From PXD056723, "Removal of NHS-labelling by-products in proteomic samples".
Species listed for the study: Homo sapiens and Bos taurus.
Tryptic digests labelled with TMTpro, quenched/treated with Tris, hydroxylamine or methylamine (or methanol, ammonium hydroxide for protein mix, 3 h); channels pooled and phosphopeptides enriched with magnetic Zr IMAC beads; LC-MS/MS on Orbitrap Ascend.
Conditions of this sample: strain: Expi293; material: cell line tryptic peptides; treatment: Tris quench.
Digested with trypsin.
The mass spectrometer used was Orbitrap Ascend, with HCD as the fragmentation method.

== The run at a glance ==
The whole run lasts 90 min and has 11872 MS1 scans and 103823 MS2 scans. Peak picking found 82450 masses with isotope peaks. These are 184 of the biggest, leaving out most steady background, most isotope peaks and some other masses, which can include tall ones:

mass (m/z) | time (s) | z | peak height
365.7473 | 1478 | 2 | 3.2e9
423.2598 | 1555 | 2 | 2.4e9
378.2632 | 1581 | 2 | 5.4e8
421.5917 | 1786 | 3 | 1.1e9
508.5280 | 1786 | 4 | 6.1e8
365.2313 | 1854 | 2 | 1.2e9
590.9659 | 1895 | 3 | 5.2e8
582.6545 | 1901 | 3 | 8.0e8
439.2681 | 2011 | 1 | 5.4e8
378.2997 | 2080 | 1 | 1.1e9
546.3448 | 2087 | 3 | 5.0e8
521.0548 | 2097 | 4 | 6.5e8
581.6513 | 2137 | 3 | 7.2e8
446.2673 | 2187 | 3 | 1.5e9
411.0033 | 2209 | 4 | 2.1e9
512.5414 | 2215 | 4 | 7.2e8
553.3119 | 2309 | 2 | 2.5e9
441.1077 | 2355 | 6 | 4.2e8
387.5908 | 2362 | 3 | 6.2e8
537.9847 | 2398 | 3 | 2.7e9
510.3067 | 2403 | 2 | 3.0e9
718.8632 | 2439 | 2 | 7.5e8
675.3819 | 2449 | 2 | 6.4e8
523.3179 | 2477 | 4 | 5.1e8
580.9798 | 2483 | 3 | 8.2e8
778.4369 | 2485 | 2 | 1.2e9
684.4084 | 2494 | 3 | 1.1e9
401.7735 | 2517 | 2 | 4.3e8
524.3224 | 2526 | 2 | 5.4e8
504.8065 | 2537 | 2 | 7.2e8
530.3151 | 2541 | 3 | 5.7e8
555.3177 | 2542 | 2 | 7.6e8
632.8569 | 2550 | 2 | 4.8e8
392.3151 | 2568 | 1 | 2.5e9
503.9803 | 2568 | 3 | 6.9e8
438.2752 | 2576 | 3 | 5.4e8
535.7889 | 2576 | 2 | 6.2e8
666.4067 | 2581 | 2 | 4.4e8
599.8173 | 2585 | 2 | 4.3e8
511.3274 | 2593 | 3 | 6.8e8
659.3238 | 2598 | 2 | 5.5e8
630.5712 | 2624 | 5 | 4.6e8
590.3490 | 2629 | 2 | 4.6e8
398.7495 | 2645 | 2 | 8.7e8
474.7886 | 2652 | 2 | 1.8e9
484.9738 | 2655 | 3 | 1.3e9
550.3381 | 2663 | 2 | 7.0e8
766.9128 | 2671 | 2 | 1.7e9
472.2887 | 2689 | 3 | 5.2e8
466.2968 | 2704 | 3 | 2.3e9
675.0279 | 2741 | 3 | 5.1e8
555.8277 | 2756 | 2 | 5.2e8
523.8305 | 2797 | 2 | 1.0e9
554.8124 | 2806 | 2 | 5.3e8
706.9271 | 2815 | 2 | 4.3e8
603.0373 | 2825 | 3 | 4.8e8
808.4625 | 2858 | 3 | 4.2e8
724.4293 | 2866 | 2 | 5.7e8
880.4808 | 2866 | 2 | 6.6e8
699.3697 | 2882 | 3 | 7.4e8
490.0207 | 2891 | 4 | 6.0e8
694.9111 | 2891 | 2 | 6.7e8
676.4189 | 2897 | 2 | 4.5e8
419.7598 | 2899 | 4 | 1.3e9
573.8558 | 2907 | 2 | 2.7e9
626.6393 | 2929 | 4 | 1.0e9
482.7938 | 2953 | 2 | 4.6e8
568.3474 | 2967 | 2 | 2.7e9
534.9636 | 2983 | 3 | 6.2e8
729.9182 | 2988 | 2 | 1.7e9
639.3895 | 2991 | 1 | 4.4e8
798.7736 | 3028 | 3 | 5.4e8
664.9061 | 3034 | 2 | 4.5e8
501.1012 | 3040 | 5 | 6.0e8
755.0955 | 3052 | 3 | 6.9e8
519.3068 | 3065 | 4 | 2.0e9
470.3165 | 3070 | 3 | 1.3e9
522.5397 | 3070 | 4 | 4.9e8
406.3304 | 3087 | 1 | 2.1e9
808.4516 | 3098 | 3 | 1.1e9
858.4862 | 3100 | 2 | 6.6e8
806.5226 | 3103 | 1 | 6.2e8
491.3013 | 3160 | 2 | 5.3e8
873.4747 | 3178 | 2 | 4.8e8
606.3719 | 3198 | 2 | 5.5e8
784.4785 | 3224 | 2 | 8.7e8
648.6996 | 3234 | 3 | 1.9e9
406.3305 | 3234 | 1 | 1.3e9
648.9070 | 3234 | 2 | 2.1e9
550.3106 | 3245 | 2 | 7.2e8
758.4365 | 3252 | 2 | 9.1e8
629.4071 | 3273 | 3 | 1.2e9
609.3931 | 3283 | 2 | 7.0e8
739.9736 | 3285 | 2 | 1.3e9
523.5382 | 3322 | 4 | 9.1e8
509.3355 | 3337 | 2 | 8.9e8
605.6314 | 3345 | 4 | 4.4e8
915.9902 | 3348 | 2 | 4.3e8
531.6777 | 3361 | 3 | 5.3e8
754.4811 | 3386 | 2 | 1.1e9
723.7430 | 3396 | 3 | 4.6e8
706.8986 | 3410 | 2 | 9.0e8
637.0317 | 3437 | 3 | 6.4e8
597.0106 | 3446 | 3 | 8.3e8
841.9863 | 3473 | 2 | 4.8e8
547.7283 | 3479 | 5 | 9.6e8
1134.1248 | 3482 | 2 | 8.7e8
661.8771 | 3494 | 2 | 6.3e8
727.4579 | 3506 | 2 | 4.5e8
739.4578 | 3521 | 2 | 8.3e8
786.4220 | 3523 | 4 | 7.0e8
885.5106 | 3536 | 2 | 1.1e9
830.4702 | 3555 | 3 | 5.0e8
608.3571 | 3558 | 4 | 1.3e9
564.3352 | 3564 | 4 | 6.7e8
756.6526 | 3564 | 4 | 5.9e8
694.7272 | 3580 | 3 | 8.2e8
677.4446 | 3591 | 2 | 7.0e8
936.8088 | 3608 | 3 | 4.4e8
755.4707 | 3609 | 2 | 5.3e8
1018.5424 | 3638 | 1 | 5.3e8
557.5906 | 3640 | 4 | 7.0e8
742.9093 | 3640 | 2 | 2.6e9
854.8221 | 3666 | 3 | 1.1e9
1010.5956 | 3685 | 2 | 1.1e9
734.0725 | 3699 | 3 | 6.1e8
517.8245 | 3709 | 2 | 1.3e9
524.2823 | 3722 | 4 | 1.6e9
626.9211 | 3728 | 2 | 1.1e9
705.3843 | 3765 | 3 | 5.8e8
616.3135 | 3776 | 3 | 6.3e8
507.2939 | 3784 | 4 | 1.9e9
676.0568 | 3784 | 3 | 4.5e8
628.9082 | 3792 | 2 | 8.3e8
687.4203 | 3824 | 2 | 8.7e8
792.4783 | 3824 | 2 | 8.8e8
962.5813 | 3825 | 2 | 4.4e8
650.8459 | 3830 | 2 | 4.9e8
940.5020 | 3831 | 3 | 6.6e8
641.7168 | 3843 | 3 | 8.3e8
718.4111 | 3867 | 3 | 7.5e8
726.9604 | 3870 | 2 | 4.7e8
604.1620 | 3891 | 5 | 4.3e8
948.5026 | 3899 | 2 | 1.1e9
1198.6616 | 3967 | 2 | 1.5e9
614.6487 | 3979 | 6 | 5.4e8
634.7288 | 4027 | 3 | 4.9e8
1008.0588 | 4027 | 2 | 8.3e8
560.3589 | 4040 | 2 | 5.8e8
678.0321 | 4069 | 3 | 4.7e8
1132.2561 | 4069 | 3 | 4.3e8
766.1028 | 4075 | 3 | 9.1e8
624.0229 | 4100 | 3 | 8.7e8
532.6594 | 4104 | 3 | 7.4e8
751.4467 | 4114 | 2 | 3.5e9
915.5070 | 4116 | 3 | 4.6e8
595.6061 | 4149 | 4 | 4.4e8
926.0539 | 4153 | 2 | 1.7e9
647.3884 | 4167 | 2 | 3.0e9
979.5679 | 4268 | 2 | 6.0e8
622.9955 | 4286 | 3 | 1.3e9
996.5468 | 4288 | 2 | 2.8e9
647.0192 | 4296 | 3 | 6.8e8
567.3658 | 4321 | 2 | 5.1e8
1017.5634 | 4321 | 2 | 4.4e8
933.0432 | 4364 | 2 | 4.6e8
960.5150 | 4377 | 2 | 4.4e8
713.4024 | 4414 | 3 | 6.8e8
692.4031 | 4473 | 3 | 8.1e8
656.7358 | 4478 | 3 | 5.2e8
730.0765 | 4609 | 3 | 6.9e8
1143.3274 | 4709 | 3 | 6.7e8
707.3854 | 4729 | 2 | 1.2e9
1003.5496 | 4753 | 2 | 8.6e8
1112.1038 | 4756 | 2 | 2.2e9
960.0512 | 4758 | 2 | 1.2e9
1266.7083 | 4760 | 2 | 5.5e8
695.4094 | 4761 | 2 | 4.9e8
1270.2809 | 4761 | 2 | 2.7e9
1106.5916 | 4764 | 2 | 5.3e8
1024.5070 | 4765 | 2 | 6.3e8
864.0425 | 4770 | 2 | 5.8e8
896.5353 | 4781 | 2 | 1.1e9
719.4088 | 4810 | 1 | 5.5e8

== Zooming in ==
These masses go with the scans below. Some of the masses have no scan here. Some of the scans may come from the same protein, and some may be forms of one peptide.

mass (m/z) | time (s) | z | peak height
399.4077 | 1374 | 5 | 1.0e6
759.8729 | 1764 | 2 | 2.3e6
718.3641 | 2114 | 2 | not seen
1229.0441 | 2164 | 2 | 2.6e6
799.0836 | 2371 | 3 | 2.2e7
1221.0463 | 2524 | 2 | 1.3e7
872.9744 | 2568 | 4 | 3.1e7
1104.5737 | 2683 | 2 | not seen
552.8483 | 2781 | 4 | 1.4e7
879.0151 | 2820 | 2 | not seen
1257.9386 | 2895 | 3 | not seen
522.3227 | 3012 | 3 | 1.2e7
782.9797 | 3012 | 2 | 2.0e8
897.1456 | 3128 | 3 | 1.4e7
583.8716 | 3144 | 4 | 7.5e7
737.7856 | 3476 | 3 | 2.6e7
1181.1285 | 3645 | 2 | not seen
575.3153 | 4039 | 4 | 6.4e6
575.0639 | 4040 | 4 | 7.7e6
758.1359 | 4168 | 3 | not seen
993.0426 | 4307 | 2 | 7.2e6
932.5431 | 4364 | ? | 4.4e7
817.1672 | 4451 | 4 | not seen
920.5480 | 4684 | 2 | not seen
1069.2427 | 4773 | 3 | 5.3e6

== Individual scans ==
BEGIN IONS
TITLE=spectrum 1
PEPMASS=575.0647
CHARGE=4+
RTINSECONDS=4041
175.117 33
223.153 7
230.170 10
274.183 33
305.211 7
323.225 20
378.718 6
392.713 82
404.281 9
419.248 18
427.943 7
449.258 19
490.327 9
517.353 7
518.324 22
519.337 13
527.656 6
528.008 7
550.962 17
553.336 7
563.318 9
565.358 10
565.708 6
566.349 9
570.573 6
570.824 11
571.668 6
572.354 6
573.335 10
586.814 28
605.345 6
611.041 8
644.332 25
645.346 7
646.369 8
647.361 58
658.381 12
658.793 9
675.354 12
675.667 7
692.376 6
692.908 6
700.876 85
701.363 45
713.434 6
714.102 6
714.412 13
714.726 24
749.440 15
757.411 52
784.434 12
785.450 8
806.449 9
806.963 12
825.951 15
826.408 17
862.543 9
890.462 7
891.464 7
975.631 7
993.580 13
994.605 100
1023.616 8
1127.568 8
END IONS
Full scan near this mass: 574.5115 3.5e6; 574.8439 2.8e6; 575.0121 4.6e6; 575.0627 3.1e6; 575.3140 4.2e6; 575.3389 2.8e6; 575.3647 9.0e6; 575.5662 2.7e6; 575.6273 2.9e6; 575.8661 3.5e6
ID: [TMTpro]-NVEHIIDSLRNEGIEVR (0.50) or [TMTpro]-NVEHILDSLRNEGIEVR (0.50)
The I/L forms fit the peaks equally well.
Interpreted peaks, assuming the first: 700.876 (y_12++); 392.713 (b_4++); 647.361 (b_3); 757.411 (y_13++); 274.183 (y_2); 175.117 (y_1); 586.814 (y_10++); 644.332 (y_11++); 518.324 (b_2); 449.258 (b_5++); 419.248 (b_1); 550.962 (y_14+++); 825.951 (y_14++); 993.580 (b_6-NH3); 675.354 (b_15+++); 784.434 (b_4); 570.824 (precursor-H2O++++ 13C); 573.335 (y_5); 490.327 (a_2); 563.318 (b_7++); 305.211 (tag ion); 891.464 (b_13++); 890.462 (y_15++); 692.376 (y_12-NH3++); 570.573 (precursor-H2O++++)

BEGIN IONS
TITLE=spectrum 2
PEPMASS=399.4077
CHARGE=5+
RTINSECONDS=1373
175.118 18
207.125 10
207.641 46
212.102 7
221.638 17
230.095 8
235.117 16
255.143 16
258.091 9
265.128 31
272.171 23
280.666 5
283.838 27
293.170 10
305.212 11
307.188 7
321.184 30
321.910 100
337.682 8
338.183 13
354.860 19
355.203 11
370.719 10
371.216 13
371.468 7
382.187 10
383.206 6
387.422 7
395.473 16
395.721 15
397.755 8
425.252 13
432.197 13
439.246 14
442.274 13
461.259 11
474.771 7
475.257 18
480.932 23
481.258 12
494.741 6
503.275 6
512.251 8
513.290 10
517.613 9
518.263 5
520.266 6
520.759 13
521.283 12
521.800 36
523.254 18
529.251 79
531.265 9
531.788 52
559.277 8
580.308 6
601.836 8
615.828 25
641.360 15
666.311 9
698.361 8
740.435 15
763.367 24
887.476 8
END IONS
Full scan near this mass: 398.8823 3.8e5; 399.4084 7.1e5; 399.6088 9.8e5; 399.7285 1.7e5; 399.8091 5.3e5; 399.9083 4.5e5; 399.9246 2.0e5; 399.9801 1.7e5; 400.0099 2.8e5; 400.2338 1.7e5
ID: [TMTpro]-HAQVHAGGPAPHPC[Carbamidomethyl]PR (0.99)
Interpreted peaks: 529.251 (y_4); 531.788 (b_8++); 265.128 (y_4++); 321.184 (b_3++); 615.828 (b_10++); 763.367 (y_6); 272.171 (y_2); 354.860 (b_8+++); 523.254 (y_10++); 175.118 (y_1); 221.638 (b_1++); 255.143 (y_2-NH3); 235.117 (internal PH); 740.435 (b_4); 641.360 (b_3); 439.246 (b_5++); 442.274 (b_1); 432.197 (y_3); 521.283 (b_13+++); 305.212 (tag ion); 382.187 (y_6++); 293.170 (b_5+++); 370.719 (b_4++); 258.091 (internal PC[Carbamidomethyl]); 666.311 (y_5); 230.095 (internal PC[Carbamidomethyl]-CO); 212.102 (internal GGP); 474.771 (b_6++); 494.741 (y_9++); 503.275 (b_7++); 580.308 (b_9++)

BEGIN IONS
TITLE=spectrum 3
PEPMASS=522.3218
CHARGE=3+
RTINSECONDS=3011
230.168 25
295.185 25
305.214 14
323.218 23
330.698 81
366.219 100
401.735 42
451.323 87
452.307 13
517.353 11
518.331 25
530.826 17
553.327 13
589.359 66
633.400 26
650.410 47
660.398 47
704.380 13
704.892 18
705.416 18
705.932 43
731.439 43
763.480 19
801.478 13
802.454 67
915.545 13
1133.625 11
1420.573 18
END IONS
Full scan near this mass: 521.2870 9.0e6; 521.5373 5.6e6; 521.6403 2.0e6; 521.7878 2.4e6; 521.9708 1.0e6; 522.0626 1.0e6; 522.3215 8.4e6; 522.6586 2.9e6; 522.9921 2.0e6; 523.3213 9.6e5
ID: [TMTpro]-AAAAAAALQAK[TMTpro] (0.99)
Interpreted peaks: 451.323 (y_1); 589.359 (b_4); 660.398 (b_5); 650.410 (y_3); 731.439 (b_6); 633.400 (y_3-NH3); 518.331 (b_3); 305.214 (tag ion); 915.545 (b_8)

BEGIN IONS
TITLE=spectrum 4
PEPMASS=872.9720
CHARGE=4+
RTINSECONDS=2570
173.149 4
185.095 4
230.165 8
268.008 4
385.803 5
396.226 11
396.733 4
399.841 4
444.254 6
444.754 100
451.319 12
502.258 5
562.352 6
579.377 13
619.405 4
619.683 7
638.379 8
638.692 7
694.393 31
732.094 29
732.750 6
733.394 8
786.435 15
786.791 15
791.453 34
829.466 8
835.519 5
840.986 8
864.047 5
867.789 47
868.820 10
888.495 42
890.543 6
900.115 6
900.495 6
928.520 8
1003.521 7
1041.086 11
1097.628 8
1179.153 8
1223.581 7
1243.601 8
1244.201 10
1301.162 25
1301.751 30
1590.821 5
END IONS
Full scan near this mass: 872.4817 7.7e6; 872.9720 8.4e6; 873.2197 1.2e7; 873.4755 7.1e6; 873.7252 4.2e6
ID: [TMTpro]-K[TMTpro]NDK[TMTpro]EAAGEGPALYEDPPDQK[TMTpro] (0.99)
Interpreted peaks: 444.754 (y_5++); 867.789 (b_16+++); 888.495 (y_5); 791.453 (y_4); 694.393 (y_3); 732.094 (b_13+++); 786.435 (b_14+++); 579.377 (y_2); 451.319 (y_1); 396.226 (y_4++); 1041.086 (b_12++); 1179.153 (b_14++); 1097.628 (b_13++); 638.379 (b_10+++); 829.466 (b_15+++); 928.520 (b_9++); 1003.521 (y_6); 562.352 (y_2-NH3); 835.519 (b_7++); 502.258 (y_6++)

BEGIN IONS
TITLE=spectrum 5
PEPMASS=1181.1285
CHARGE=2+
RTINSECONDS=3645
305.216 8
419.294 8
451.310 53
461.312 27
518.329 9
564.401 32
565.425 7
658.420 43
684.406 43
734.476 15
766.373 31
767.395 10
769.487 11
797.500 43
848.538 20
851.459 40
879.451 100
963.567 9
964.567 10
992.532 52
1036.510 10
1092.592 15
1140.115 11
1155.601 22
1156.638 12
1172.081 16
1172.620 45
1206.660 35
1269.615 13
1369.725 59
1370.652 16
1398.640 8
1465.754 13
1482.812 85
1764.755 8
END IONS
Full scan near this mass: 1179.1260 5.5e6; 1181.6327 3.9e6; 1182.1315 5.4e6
ID: [TMTpro]-RGPC[Trioxidation]IIYNEDNGIIK[TMTpro] (0.85)
Interpreted peaks: 879.451 (b_5); 1482.812 (y_10); 1369.725 (y_9); 451.310 (y_1); 992.532 (b_6); 1172.620 (precursor-NH3++); 851.459 (a_5); 1206.660 (y_8); 564.401 (y_2); 766.373 (b_4); 461.312 (b_1); 1155.601 (b_7); 848.538 (y_5); 1092.592 (y_7); 1465.754 (y_10-NH3); 964.567 (y_6 13C); 518.329 (b_2); 963.567 (y_6)

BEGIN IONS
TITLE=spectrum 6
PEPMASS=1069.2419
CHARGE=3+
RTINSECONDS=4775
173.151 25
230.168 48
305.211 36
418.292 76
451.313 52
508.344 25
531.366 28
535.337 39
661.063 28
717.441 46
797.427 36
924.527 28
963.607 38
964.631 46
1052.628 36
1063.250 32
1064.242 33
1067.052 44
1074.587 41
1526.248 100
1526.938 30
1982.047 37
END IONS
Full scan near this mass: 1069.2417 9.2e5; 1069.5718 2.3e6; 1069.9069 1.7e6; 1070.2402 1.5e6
ID: [TMTpro]-ILADLEDYLNELWEDK[TMTpro]EGK[TMTpro] (0.90)
Interpreted peaks: 418.292 (b_1); 451.313 (y_1); 717.441 (b_4); 1074.587 (b_7); 535.337 (y_4++); 1052.628 (y_4-NH3); 305.211 (tag ion); 1063.250 (precursor-H2O+++); 531.366 (b_2); 508.344 (y_2)

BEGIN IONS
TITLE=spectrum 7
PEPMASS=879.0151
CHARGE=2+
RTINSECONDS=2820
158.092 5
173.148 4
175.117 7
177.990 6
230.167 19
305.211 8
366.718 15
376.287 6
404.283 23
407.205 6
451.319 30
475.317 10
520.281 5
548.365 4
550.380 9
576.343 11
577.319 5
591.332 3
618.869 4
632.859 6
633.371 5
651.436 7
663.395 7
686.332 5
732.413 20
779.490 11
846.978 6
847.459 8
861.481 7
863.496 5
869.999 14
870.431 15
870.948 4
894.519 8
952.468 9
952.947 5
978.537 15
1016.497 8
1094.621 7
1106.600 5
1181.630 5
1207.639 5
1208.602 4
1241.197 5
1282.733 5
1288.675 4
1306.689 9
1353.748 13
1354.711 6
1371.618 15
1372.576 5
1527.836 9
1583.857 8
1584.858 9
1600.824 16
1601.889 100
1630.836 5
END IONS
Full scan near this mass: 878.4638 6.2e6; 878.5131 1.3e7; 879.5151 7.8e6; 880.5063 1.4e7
ID: [TMTpro]-VATSSLDQTVK[TMTpro] (0.99)
Interpreted peaks: 451.319 (y_1); 404.283 (b_1); 732.413 (b_5-H2O); 978.537 (b_7); 869.999 (precursor-H2O++); 1353.748 (y_10); 779.490 (y_4); 475.317 (b_2); 1306.689 (b_10); 550.380 (y_2); 305.211 (tag ion); 894.519 (y_5); 1094.621 (y_7); 663.395 (b_4); 651.436 (y_3); 632.859 (y_9-H2O++); 376.287 (a_1); 1106.600 (b_8); 1207.639 (b_9); 1282.733 (y_9); 863.496 (b_6); 548.365 (a_3); 591.332 (y_8++)

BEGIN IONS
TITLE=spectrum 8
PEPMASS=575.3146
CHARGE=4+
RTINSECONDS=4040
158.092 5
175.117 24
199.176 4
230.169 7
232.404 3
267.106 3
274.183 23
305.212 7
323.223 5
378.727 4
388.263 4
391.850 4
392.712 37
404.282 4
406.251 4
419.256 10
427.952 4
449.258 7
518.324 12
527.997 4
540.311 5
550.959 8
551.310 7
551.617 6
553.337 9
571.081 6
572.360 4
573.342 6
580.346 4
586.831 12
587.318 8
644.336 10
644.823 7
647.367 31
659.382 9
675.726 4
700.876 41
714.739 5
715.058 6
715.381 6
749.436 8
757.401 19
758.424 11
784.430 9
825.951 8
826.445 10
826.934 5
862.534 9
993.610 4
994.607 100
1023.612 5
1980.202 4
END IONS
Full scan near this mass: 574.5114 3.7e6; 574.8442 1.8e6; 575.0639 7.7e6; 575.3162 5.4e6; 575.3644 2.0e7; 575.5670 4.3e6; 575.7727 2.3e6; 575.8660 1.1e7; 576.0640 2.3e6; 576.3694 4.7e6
ID: [TMTpro]-NVEHIIDSLRNEGIEVR via the M+1 peak (0.50) or [TMTpro]-NVEHILDSLRNEGIEVR via the M+1 peak (0.50)
The I/L forms fit the peaks equally well.
Interpreted peaks, assuming the first: 700.876 (y_12++); 392.712 (b_4++); 647.367 (b_3); 175.117 (y_1); 274.183 (y_2); 518.324 (b_2); 586.831 (y_10++); 419.256 (b_1); 644.336 (y_11++); 826.445 (y_14++ 13C); 784.430 (b_4); 550.959 (y_14+++); 825.951 (y_14++); 449.258 (b_5++); 305.212 (tag ion); 573.342 (y_5); 158.092 (y_1-NH3); 267.106 (internal EH)

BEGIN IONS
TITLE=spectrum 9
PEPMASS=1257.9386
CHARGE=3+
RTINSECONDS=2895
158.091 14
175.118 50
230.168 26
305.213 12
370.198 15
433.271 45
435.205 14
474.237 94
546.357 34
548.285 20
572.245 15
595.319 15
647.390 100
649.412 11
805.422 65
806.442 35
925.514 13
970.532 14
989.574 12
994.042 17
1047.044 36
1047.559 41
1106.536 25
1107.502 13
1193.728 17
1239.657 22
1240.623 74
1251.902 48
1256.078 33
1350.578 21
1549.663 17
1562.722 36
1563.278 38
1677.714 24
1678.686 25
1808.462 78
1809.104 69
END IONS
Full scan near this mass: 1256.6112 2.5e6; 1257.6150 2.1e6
ID: [TMTpro]-QLTPPEGSSK[TMTpro]SEQDQAENEGEDSAVLMER via the M+2 peak (0.80) or [TMTpro]-QLTPPEGSSK[TMTpro]SEQDQAEN[Deamidated]EGEDSAVLMER via the M+1 peak (0.05)
Deamidation and a 13C precursor both add about 1 Da.
Interpreted peaks, assuming the first: 805.422 (y_7); 175.118 (y_1); 433.271 (b_1); 1047.044 (b_14++); 546.357 (b_2); 1106.536 (y_10); 1677.714 (y_15); 548.285 (y_4); 1549.663 (y_14); 158.091 (y_1-NH3); 435.205 (y_3); 925.514 (b_12++); 305.213 (tag ion)

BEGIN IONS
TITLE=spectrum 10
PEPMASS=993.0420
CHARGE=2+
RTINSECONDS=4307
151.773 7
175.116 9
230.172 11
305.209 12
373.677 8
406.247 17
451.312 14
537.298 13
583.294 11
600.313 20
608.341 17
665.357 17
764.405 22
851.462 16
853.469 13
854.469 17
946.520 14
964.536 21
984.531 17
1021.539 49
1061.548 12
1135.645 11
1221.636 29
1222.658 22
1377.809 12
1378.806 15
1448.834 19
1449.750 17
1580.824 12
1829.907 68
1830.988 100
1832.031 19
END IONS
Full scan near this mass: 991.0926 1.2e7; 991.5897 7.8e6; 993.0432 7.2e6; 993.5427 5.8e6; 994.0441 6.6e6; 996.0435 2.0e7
ID: [TMTpro]-TMAGVSLPAPGVPAWAR (0.90)
Interpreted peaks: 1021.539 (y_10); 964.536 (b_7); 600.313 (y_5); 984.531 (precursor-NH3++); 665.357 (b_4); 608.341 (b_3); 851.462 (b_6); 946.520 (b_7-H2O); 537.298 (b_2); 853.469 (y_8); 583.294 (y_5-NH3); 175.116 (y_1)

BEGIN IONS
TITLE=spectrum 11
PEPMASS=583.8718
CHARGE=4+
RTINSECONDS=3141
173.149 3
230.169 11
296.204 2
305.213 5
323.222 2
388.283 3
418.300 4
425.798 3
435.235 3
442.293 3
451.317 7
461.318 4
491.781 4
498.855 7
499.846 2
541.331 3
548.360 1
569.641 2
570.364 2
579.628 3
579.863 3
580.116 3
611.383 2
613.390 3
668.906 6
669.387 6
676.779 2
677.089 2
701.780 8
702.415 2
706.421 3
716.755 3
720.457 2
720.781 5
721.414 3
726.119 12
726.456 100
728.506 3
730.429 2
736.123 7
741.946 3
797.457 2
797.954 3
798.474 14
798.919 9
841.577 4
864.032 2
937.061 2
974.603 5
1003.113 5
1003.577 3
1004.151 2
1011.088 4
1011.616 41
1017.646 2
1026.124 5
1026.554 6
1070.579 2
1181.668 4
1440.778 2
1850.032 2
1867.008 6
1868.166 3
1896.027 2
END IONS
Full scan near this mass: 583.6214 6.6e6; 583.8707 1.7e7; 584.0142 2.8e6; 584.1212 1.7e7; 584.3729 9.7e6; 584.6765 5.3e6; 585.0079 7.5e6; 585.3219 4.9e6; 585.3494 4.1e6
ID: [TMTpro]-LK[TMTpro]AWNDIK[TMTpro]K[TMTpro] (0.90)
Interpreted peaks: 498.855 (y_3++); 451.317 (y_1); 668.906 (b_6++); 305.213 (tag ion); 461.318 (b_3++); 418.300 (b_1); 706.421 (y_6++); 613.390 (y_5++); 741.946 (y_7++); 579.628 (precursor-NH3++++); 425.798 (b_2++); 611.383 (b_5++)

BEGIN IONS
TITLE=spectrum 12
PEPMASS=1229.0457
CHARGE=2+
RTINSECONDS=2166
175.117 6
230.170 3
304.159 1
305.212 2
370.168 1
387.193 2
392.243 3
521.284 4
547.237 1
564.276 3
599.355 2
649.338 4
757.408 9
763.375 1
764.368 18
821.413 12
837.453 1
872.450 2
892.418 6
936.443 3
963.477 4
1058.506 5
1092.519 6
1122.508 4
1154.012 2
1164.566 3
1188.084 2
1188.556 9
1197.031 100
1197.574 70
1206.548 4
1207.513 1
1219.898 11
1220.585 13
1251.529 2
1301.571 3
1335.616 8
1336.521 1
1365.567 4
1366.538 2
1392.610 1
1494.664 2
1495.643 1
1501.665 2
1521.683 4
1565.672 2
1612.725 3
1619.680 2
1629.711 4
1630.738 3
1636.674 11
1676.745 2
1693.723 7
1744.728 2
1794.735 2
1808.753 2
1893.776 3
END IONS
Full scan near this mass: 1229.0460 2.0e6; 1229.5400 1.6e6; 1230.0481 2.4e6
ID: [TMTpro]-SEQDQAENEGEDSAVLM[Oxidation]ER (0.99)
Interpreted peaks: 764.368 (b_4); 821.413 (y_7); 1636.674 (b_12); 1188.556 (b_8-H2O); 1335.616 (b_9); 1693.723 (y_15); 175.117 (y_1); 892.418 (b_5); 1092.519 (b_7); 1058.506 (y_10-CH4SO); 1122.508 (y_10); 1365.567 (y_12); 963.477 (b_6); 521.284 (b_2); 1206.548 (b_8); 649.338 (b_3); 1521.683 (b_11); 392.243 (b_1); 936.443 (y_8); 564.276 (y_4); 1794.735 (b_14); 1494.664 (y_13); 1501.665 (y_14-CH4SO); 1565.672 (y_14); 305.212 (tag ion); 1251.529 (y_11); 1619.680 (b_12-NH3); 1808.753 (y_16); 387.193 (y_3-CH4SO); 304.159 (y_2); 1392.610 (b_10)

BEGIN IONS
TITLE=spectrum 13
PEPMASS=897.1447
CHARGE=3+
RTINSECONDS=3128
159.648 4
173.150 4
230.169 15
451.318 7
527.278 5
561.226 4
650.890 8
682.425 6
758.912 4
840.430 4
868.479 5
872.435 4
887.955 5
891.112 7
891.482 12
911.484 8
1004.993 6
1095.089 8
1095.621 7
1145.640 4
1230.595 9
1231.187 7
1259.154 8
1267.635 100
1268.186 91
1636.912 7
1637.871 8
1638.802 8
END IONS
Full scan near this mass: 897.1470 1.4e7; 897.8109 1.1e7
ID: [Acetyl]-AC[Carbamidomethyl]ARPLISVYSEK[TMTpro]GESSGK[TMTpro] (0.85)
Interpreted peaks: 891.482 (precursor-NH3+++); 911.484 (b_8); 650.890 (y_7++); 451.318 (y_1); 868.479 (y_6); 758.912 (y_9++)

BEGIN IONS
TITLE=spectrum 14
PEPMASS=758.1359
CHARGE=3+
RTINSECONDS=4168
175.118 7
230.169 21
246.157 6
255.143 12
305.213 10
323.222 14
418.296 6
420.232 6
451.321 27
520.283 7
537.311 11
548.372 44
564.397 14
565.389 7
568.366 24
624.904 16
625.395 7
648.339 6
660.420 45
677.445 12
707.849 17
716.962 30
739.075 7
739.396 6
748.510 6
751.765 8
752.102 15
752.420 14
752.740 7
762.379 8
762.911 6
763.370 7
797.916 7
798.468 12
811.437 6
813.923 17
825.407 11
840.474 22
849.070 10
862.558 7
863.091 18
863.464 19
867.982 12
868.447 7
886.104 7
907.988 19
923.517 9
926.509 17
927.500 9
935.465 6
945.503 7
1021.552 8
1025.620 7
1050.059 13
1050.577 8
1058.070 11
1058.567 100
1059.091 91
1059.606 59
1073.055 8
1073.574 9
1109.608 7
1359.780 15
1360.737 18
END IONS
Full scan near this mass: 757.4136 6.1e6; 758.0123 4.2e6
ID: [TMTpro]-K[TMTpro]VLADLAIYEPK[TMTpro] (0.99)
Interpreted peaks: 660.420 (b_7++); 548.372 (y_2); 716.962 (b_8++); 451.321 (y_1); 568.366 (b_5++); 840.474 (y_4); 624.904 (b_6++); 305.213 (tag ion)

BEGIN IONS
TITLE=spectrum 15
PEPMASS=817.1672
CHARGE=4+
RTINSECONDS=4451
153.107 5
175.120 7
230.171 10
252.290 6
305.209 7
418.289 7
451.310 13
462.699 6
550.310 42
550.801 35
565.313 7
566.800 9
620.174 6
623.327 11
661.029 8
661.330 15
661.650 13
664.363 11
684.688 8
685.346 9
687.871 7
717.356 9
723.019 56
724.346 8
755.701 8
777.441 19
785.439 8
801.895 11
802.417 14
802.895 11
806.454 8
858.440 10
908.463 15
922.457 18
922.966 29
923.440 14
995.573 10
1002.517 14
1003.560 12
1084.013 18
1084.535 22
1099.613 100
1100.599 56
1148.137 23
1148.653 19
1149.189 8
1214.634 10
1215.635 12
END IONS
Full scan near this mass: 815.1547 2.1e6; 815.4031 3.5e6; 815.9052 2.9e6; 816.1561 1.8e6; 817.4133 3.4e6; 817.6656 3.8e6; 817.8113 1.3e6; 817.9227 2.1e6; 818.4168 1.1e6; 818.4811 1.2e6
ID: [TMTpro]-DLMLMSHLQDNIQHADPPVQILYNR (0.99)
Interpreted peaks: 1099.613 (y_9); 723.019 (b_16+++); 550.310 (y_9++); 922.966 (b_13++ 13C); 777.441 (b_4); 922.457 (b_13++); 1084.013 (b_16++); 1002.517 (y_17-NH3++); 1215.635 (y_10 13C); 664.363 (b_3); 801.895 (b_11++); 623.327 (b_8++); 858.440 (b_12++); 1214.634 (y_10); 566.800 (b_7++); 684.688 (b_15+++); 806.454 (y_6); 305.209 (tag ion); 175.120 (y_1); 565.313 (y_4)

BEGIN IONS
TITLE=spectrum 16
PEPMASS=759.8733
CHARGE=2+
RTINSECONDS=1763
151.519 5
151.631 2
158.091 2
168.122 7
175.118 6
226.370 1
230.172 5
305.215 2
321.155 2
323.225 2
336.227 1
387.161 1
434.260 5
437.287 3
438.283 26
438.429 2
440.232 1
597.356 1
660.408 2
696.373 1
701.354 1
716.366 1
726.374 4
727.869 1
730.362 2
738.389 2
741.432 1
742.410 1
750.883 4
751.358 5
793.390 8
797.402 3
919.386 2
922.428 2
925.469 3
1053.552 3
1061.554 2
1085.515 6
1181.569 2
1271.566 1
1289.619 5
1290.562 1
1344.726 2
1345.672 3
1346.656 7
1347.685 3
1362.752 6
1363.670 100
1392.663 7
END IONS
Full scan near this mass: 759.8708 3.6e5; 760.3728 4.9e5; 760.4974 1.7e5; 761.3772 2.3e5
ID: [TMTpro]-EYEAQQQYR (0.99)
Interpreted peaks: 793.390 (y_6); 1085.515 (y_8); 175.118 (y_1); 751.358 (precursor-NH3++); 434.260 (b_1); 726.374 (b_3); 750.883 (precursor-H2O++); 925.469 (b_5); 797.402 (b_4); 321.155 (y_2-NH3); 158.091 (y_1-NH3); 305.215 (tag ion); 922.428 (y_7); 1181.569 (b_7)

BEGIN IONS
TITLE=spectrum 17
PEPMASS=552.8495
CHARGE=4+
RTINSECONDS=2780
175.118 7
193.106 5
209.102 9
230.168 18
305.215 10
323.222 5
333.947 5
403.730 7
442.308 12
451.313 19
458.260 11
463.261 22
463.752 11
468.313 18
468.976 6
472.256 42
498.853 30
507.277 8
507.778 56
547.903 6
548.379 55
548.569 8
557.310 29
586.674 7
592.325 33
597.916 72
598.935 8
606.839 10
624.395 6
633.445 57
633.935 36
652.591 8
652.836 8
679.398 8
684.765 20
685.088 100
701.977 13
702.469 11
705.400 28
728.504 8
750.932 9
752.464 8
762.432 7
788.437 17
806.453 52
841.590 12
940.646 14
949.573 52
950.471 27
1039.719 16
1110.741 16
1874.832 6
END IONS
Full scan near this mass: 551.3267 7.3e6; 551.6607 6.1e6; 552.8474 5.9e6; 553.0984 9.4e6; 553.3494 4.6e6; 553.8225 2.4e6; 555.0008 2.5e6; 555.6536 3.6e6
ID: [TMTpro]-GTEITHAVVIK[TMTpro]K[TMTpro] (0.99)
Interpreted peaks: 597.916 (y_5++); 633.445 (y_6++); 507.778 (b_7++); 548.379 (y_4++); 806.453 (b_5); 472.256 (b_6++); 592.325 (b_3); 498.853 (y_3++); 557.310 (b_8++); 705.400 (b_4); 463.261 (b_6-H2O++); 451.313 (y_1); 468.313 (y_7+++); 788.437 (b_5-H2O); 701.977 (y_7++); 442.308 (y_2++); 606.839 (b_9++); 209.102 (internal HA)

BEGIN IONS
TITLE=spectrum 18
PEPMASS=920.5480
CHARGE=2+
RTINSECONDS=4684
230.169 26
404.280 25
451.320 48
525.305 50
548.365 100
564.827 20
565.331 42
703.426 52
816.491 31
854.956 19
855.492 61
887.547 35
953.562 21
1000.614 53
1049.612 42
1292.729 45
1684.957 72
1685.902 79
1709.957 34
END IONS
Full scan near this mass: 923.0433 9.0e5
ID: [TMTpro]-VLADLAIYEPK[TMTpro] (0.99)
Interpreted peaks: 548.365 (y_2); 1000.614 (b_7); 703.426 (b_4); 451.320 (y_1); 1292.729 (b_9); 887.547 (b_6); 404.280 (b_1); 953.562 (y_5)

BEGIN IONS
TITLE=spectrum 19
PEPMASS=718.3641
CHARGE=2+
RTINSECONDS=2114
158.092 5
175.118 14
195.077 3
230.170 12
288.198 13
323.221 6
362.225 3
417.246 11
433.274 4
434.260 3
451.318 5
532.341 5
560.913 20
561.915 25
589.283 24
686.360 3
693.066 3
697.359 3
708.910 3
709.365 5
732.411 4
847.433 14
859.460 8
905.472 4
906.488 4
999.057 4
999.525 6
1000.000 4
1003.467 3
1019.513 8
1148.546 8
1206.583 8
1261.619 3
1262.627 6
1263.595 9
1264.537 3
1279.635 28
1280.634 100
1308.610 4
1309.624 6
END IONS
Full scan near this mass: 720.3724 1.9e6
ID: [TMTpro]-GAVAEDGDELR (0.99)
Interpreted peaks: 589.283 (y_5); 175.118 (y_1); 847.433 (b_6); 288.198 (y_2); 417.246 (y_3); 1019.513 (b_8); 1148.546 (b_9); 532.341 (b_3); 709.365 (precursor-H2O++); 158.092 (y_1-NH3); 433.274 (b_2); 732.411 (b_5); 1003.467 (y_9); 1261.619 (b_10)

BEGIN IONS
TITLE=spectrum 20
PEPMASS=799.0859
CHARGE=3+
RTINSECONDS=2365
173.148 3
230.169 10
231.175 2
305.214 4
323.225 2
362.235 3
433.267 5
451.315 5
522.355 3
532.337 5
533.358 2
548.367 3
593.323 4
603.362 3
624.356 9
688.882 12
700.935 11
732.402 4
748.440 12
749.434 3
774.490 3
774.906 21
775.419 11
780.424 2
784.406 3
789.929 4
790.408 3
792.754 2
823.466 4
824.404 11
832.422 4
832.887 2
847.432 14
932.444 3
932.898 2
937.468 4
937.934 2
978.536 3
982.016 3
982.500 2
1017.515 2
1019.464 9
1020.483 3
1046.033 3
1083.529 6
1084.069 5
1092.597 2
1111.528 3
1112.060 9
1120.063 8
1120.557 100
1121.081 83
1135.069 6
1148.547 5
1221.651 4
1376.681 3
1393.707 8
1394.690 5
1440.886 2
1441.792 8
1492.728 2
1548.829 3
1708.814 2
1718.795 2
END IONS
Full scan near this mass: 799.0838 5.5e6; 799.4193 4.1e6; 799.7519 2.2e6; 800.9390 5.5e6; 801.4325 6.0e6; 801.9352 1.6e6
Relative to scan 19, this peptide measures about 959.52 Da heavier. The peaks in common include that scan's b_2, b_3, b_5, b_6 and b_9. Moved by the same mass: scan 19's y_5 to 1548.829 (y_11 here).
ID: [TMTpro]-GAVAEDGDELRTEPEAK[TMTpro] (0.99)
Interpreted peaks: 774.906 (y_11++); 847.432 (b_6); 688.882 (y_9++); 748.440 (y_4); 824.404 (b_13++); 624.356 (y_8++); 1148.547 (b_9); 451.315 (y_1); 433.267 (b_2); 532.337 (b_3); 732.402 (b_5); 305.214 (tag ion); 937.468 (b_15++); 832.422 (y_12++); 362.235 (b_1); 522.355 (y_2); 932.444 (y_14++); 978.536 (y_6); 982.016 (y_15++); 1548.829 (y_11); 603.362 (b_4); 1017.515 (y_16++)

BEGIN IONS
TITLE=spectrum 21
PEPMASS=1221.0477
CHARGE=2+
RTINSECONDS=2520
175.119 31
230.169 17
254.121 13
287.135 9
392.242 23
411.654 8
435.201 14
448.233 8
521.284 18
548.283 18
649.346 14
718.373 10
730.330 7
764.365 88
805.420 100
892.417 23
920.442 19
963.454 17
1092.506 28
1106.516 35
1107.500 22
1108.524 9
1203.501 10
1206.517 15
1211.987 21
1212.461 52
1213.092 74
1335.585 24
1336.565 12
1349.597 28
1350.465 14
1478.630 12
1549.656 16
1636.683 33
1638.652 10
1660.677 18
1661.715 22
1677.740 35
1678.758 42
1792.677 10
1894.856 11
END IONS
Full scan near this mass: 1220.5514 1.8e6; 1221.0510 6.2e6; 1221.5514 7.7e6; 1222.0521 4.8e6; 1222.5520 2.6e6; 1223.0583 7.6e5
Relative to scan 12, the neutral mass is about 16.00 Da lighter. Shared peaks include scan 12's b_1, b_2, b_3, b_4, b_5, b_7, b_12 and y_1. Moved by the same mass: that scan's y_4 to 548.283, y_7 to 805.420, y_8 to 920.442, y_10 to 1106.516, y_12 to 1349.597.
ID: [TMTpro]-SEQDQAENEGEDSAVLMER (0.99)
Interpreted peaks: 805.420 (y_7); 764.365 (b_4); 1106.516 (y_10); 1677.740 (y_15); 1636.683 (b_12); 175.119 (y_1); 1092.506 (b_7); 1349.597 (y_12); 1335.585 (b_9); 392.242 (b_1); 892.417 (b_5); 920.442 (y_8); 548.283 (y_4); 521.284 (b_2); 1660.677 (y_15-NH3); 963.454 (b_6); 1549.656 (y_14); 649.346 (b_3); 435.201 (y_3); 1478.630 (y_13); 718.373 (y_6); 287.135 (y_2-NH3)

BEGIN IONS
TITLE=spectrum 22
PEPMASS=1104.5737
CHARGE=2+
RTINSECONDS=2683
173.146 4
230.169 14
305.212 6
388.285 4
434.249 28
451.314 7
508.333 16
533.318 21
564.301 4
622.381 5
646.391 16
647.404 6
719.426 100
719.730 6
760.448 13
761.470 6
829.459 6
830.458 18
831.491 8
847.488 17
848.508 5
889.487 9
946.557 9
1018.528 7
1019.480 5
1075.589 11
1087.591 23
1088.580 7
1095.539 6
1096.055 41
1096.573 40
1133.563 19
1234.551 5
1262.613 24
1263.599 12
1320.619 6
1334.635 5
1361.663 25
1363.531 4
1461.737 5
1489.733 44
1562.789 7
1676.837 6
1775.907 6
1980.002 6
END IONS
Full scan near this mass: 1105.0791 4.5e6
ID: [TMTpro]-EVLNEEDEVQPNGK[TMTpro] (0.99)
Interpreted peaks: 719.426 (y_4); 1489.733 (b_10); 1096.055 (precursor-NH3++); 434.249 (b_1); 1361.663 (b_9); 1262.613 (b_8); 533.318 (b_2); 1133.563 (b_7); 830.458 (y_5-NH3); 847.488 (y_5); 508.333 (y_2); 760.448 (b_4); 1075.589 (y_7); 889.487 (b_5); 946.557 (y_6); 1018.528 (b_6); 1562.789 (y_11); 451.314 (y_1); 305.212 (tag ion); 622.381 (y_3)

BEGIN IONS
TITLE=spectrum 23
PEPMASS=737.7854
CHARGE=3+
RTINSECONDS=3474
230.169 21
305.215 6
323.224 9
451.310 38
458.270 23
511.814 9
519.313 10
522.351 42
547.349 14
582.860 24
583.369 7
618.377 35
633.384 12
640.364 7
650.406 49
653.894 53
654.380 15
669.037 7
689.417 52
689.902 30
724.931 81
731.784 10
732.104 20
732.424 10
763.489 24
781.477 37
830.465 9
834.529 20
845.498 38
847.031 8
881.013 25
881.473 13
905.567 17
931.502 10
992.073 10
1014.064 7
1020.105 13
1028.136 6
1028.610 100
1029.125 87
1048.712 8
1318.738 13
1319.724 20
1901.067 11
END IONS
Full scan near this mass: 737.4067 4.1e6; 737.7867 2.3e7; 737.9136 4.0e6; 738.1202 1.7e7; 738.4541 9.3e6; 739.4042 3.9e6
ID: [TMTpro]-VDK[TMTpro]AAAAAAALQAK[TMTpro] (0.99)
Interpreted peaks: 724.931 (b_10++); 653.894 (b_8++); 689.417 (b_9++); 650.406 (y_3); 522.351 (y_2); 845.498 (b_12++); 451.310 (y_1); 781.477 (b_11++); 618.377 (b_7++); 881.013 (b_13++); 582.860 (b_6++); 763.489 (y_4); 834.529 (y_5); 732.104 (precursor-NH3+++); 905.567 (y_6); 547.349 (b_5++); 633.384 (y_3-NH3); 731.784 (precursor-H2O+++); 519.313 (b_2); 511.814 (b_4++); 847.031 (y_12++)

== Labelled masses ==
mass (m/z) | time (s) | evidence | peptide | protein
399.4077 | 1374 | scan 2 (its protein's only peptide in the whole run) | [TMTpro]-HAQVHAGGPAPHPC[Carbamidomethyl]PR | ZNF579 (rests on one peptide)
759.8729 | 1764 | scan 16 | [TMTpro]-EYEAQQQYR | ABCF3
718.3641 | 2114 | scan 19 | [TMTpro]-GAVAEDGDELR | APEX1
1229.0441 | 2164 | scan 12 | [TMTpro]-SEQDQAENEGEDSAVLM[Oxidation]ER | EIF3C (or a close relative)
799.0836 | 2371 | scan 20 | [TMTpro]-GAVAEDGDELRTEPEAK[TMTpro] | APEX1
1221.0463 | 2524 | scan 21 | [TMTpro]-SEQDQAENEGEDSAVLMER | EIF3C (or a close relative)
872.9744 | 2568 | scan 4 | [TMTpro]-K[TMTpro]NDK[TMTpro]EAAGEGPALYEDPPDQK[TMTpro] | APEX1
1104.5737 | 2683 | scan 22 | [TMTpro]-EVLNEEDEVQPNGK[TMTpro] | ACSL3
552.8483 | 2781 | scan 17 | [TMTpro]-GTEITHAVVIK[TMTpro]K[TMTpro] | EIF3C (or a close relative)
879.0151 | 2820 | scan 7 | [TMTpro]-VATSSLDQTVK[TMTpro] | WDR18
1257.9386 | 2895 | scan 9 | [TMTpro]-QLTPPEGSSK[TMTpro]SEQDQAENEGEDSAVLMER via the M+2 peak (uncertain) | EIF3C (or a close relative)
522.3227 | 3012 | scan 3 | [TMTpro]-AAAAAAALQAK[TMTpro] | RPL4
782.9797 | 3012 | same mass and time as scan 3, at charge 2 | [TMTpro]-AAAAAAALQAK[TMTpro] | RPL4
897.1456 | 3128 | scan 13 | [Acetyl]-AC[Carbamidomethyl]ARPLISVYSEK[TMTpro]GESSGK[TMTpro] | RPL4
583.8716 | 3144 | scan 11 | [TMTpro]-LK[TMTpro]AWNDIK[TMTpro]K[TMTpro] | RPL4
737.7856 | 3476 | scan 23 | [TMTpro]-VDK[TMTpro]AAAAAAALQAK[TMTpro] | RPL4
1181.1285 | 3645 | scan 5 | [TMTpro]-RGPC[Trioxidation]IIYNEDNGIIK[TMTpro] | RPL4
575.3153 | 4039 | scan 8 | [TMTpro]-NVEHIIDSLRNEGIEVR via the M+1 peak (I or L uncertain) | NADK2
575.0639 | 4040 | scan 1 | [TMTpro]-NVEHIIDSLRNEGIEVR (I or L uncertain) | NADK2
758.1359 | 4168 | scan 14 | [TMTpro]-K[TMTpro]VLADLAIYEPK[TMTpro] | MRPL20
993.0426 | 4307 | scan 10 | [TMTpro]-TMAGVSLPAPGVPAWAR | MEA1
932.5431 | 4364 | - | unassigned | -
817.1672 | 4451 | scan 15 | [TMTpro]-DLMLMSHLQDNIQHADPPVQILYNR | EIF3C (or a close relative)
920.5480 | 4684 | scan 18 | [TMTpro]-VLADLAIYEPK[TMTpro] | MRPL20
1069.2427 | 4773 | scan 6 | [TMTpro]-ILADLEDYLNELWEDK[TMTpro]EGK[TMTpro] | EIF3C (or a close relative)

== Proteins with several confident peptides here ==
- Scans 3, 5, 11, 13 and 23: 5 peptides of Large ribosomal subunit protein uL4 (RPL4, P36578). These scans cover residues 2-20, 174-182, 205-219 and 351-364 of its 427 residues.
- Scans 4, 19 and 20: 3 peptides of DNA repair nuclease/redox regulator APEX1 (APEX1, P27695). These scans cover residues 8-24 and 32-52 of its 318 residues.
- Scans 6, 9, 12, 15, 17 and 21: 5 peptides of Eukaryotic translation initiation factor 3 subunit C (EIF3C, Q99613). These scans cover residues 109-127, 321-332, 522-550 and 587-611 of its 913 residues. Each could also come from a close relative.
- Scans 14 and 18: 2 peptides of Large ribosomal subunit protein bL20m (MRPL20, Q9BYC9). These scans cover residues 100-111 of its 149 residues.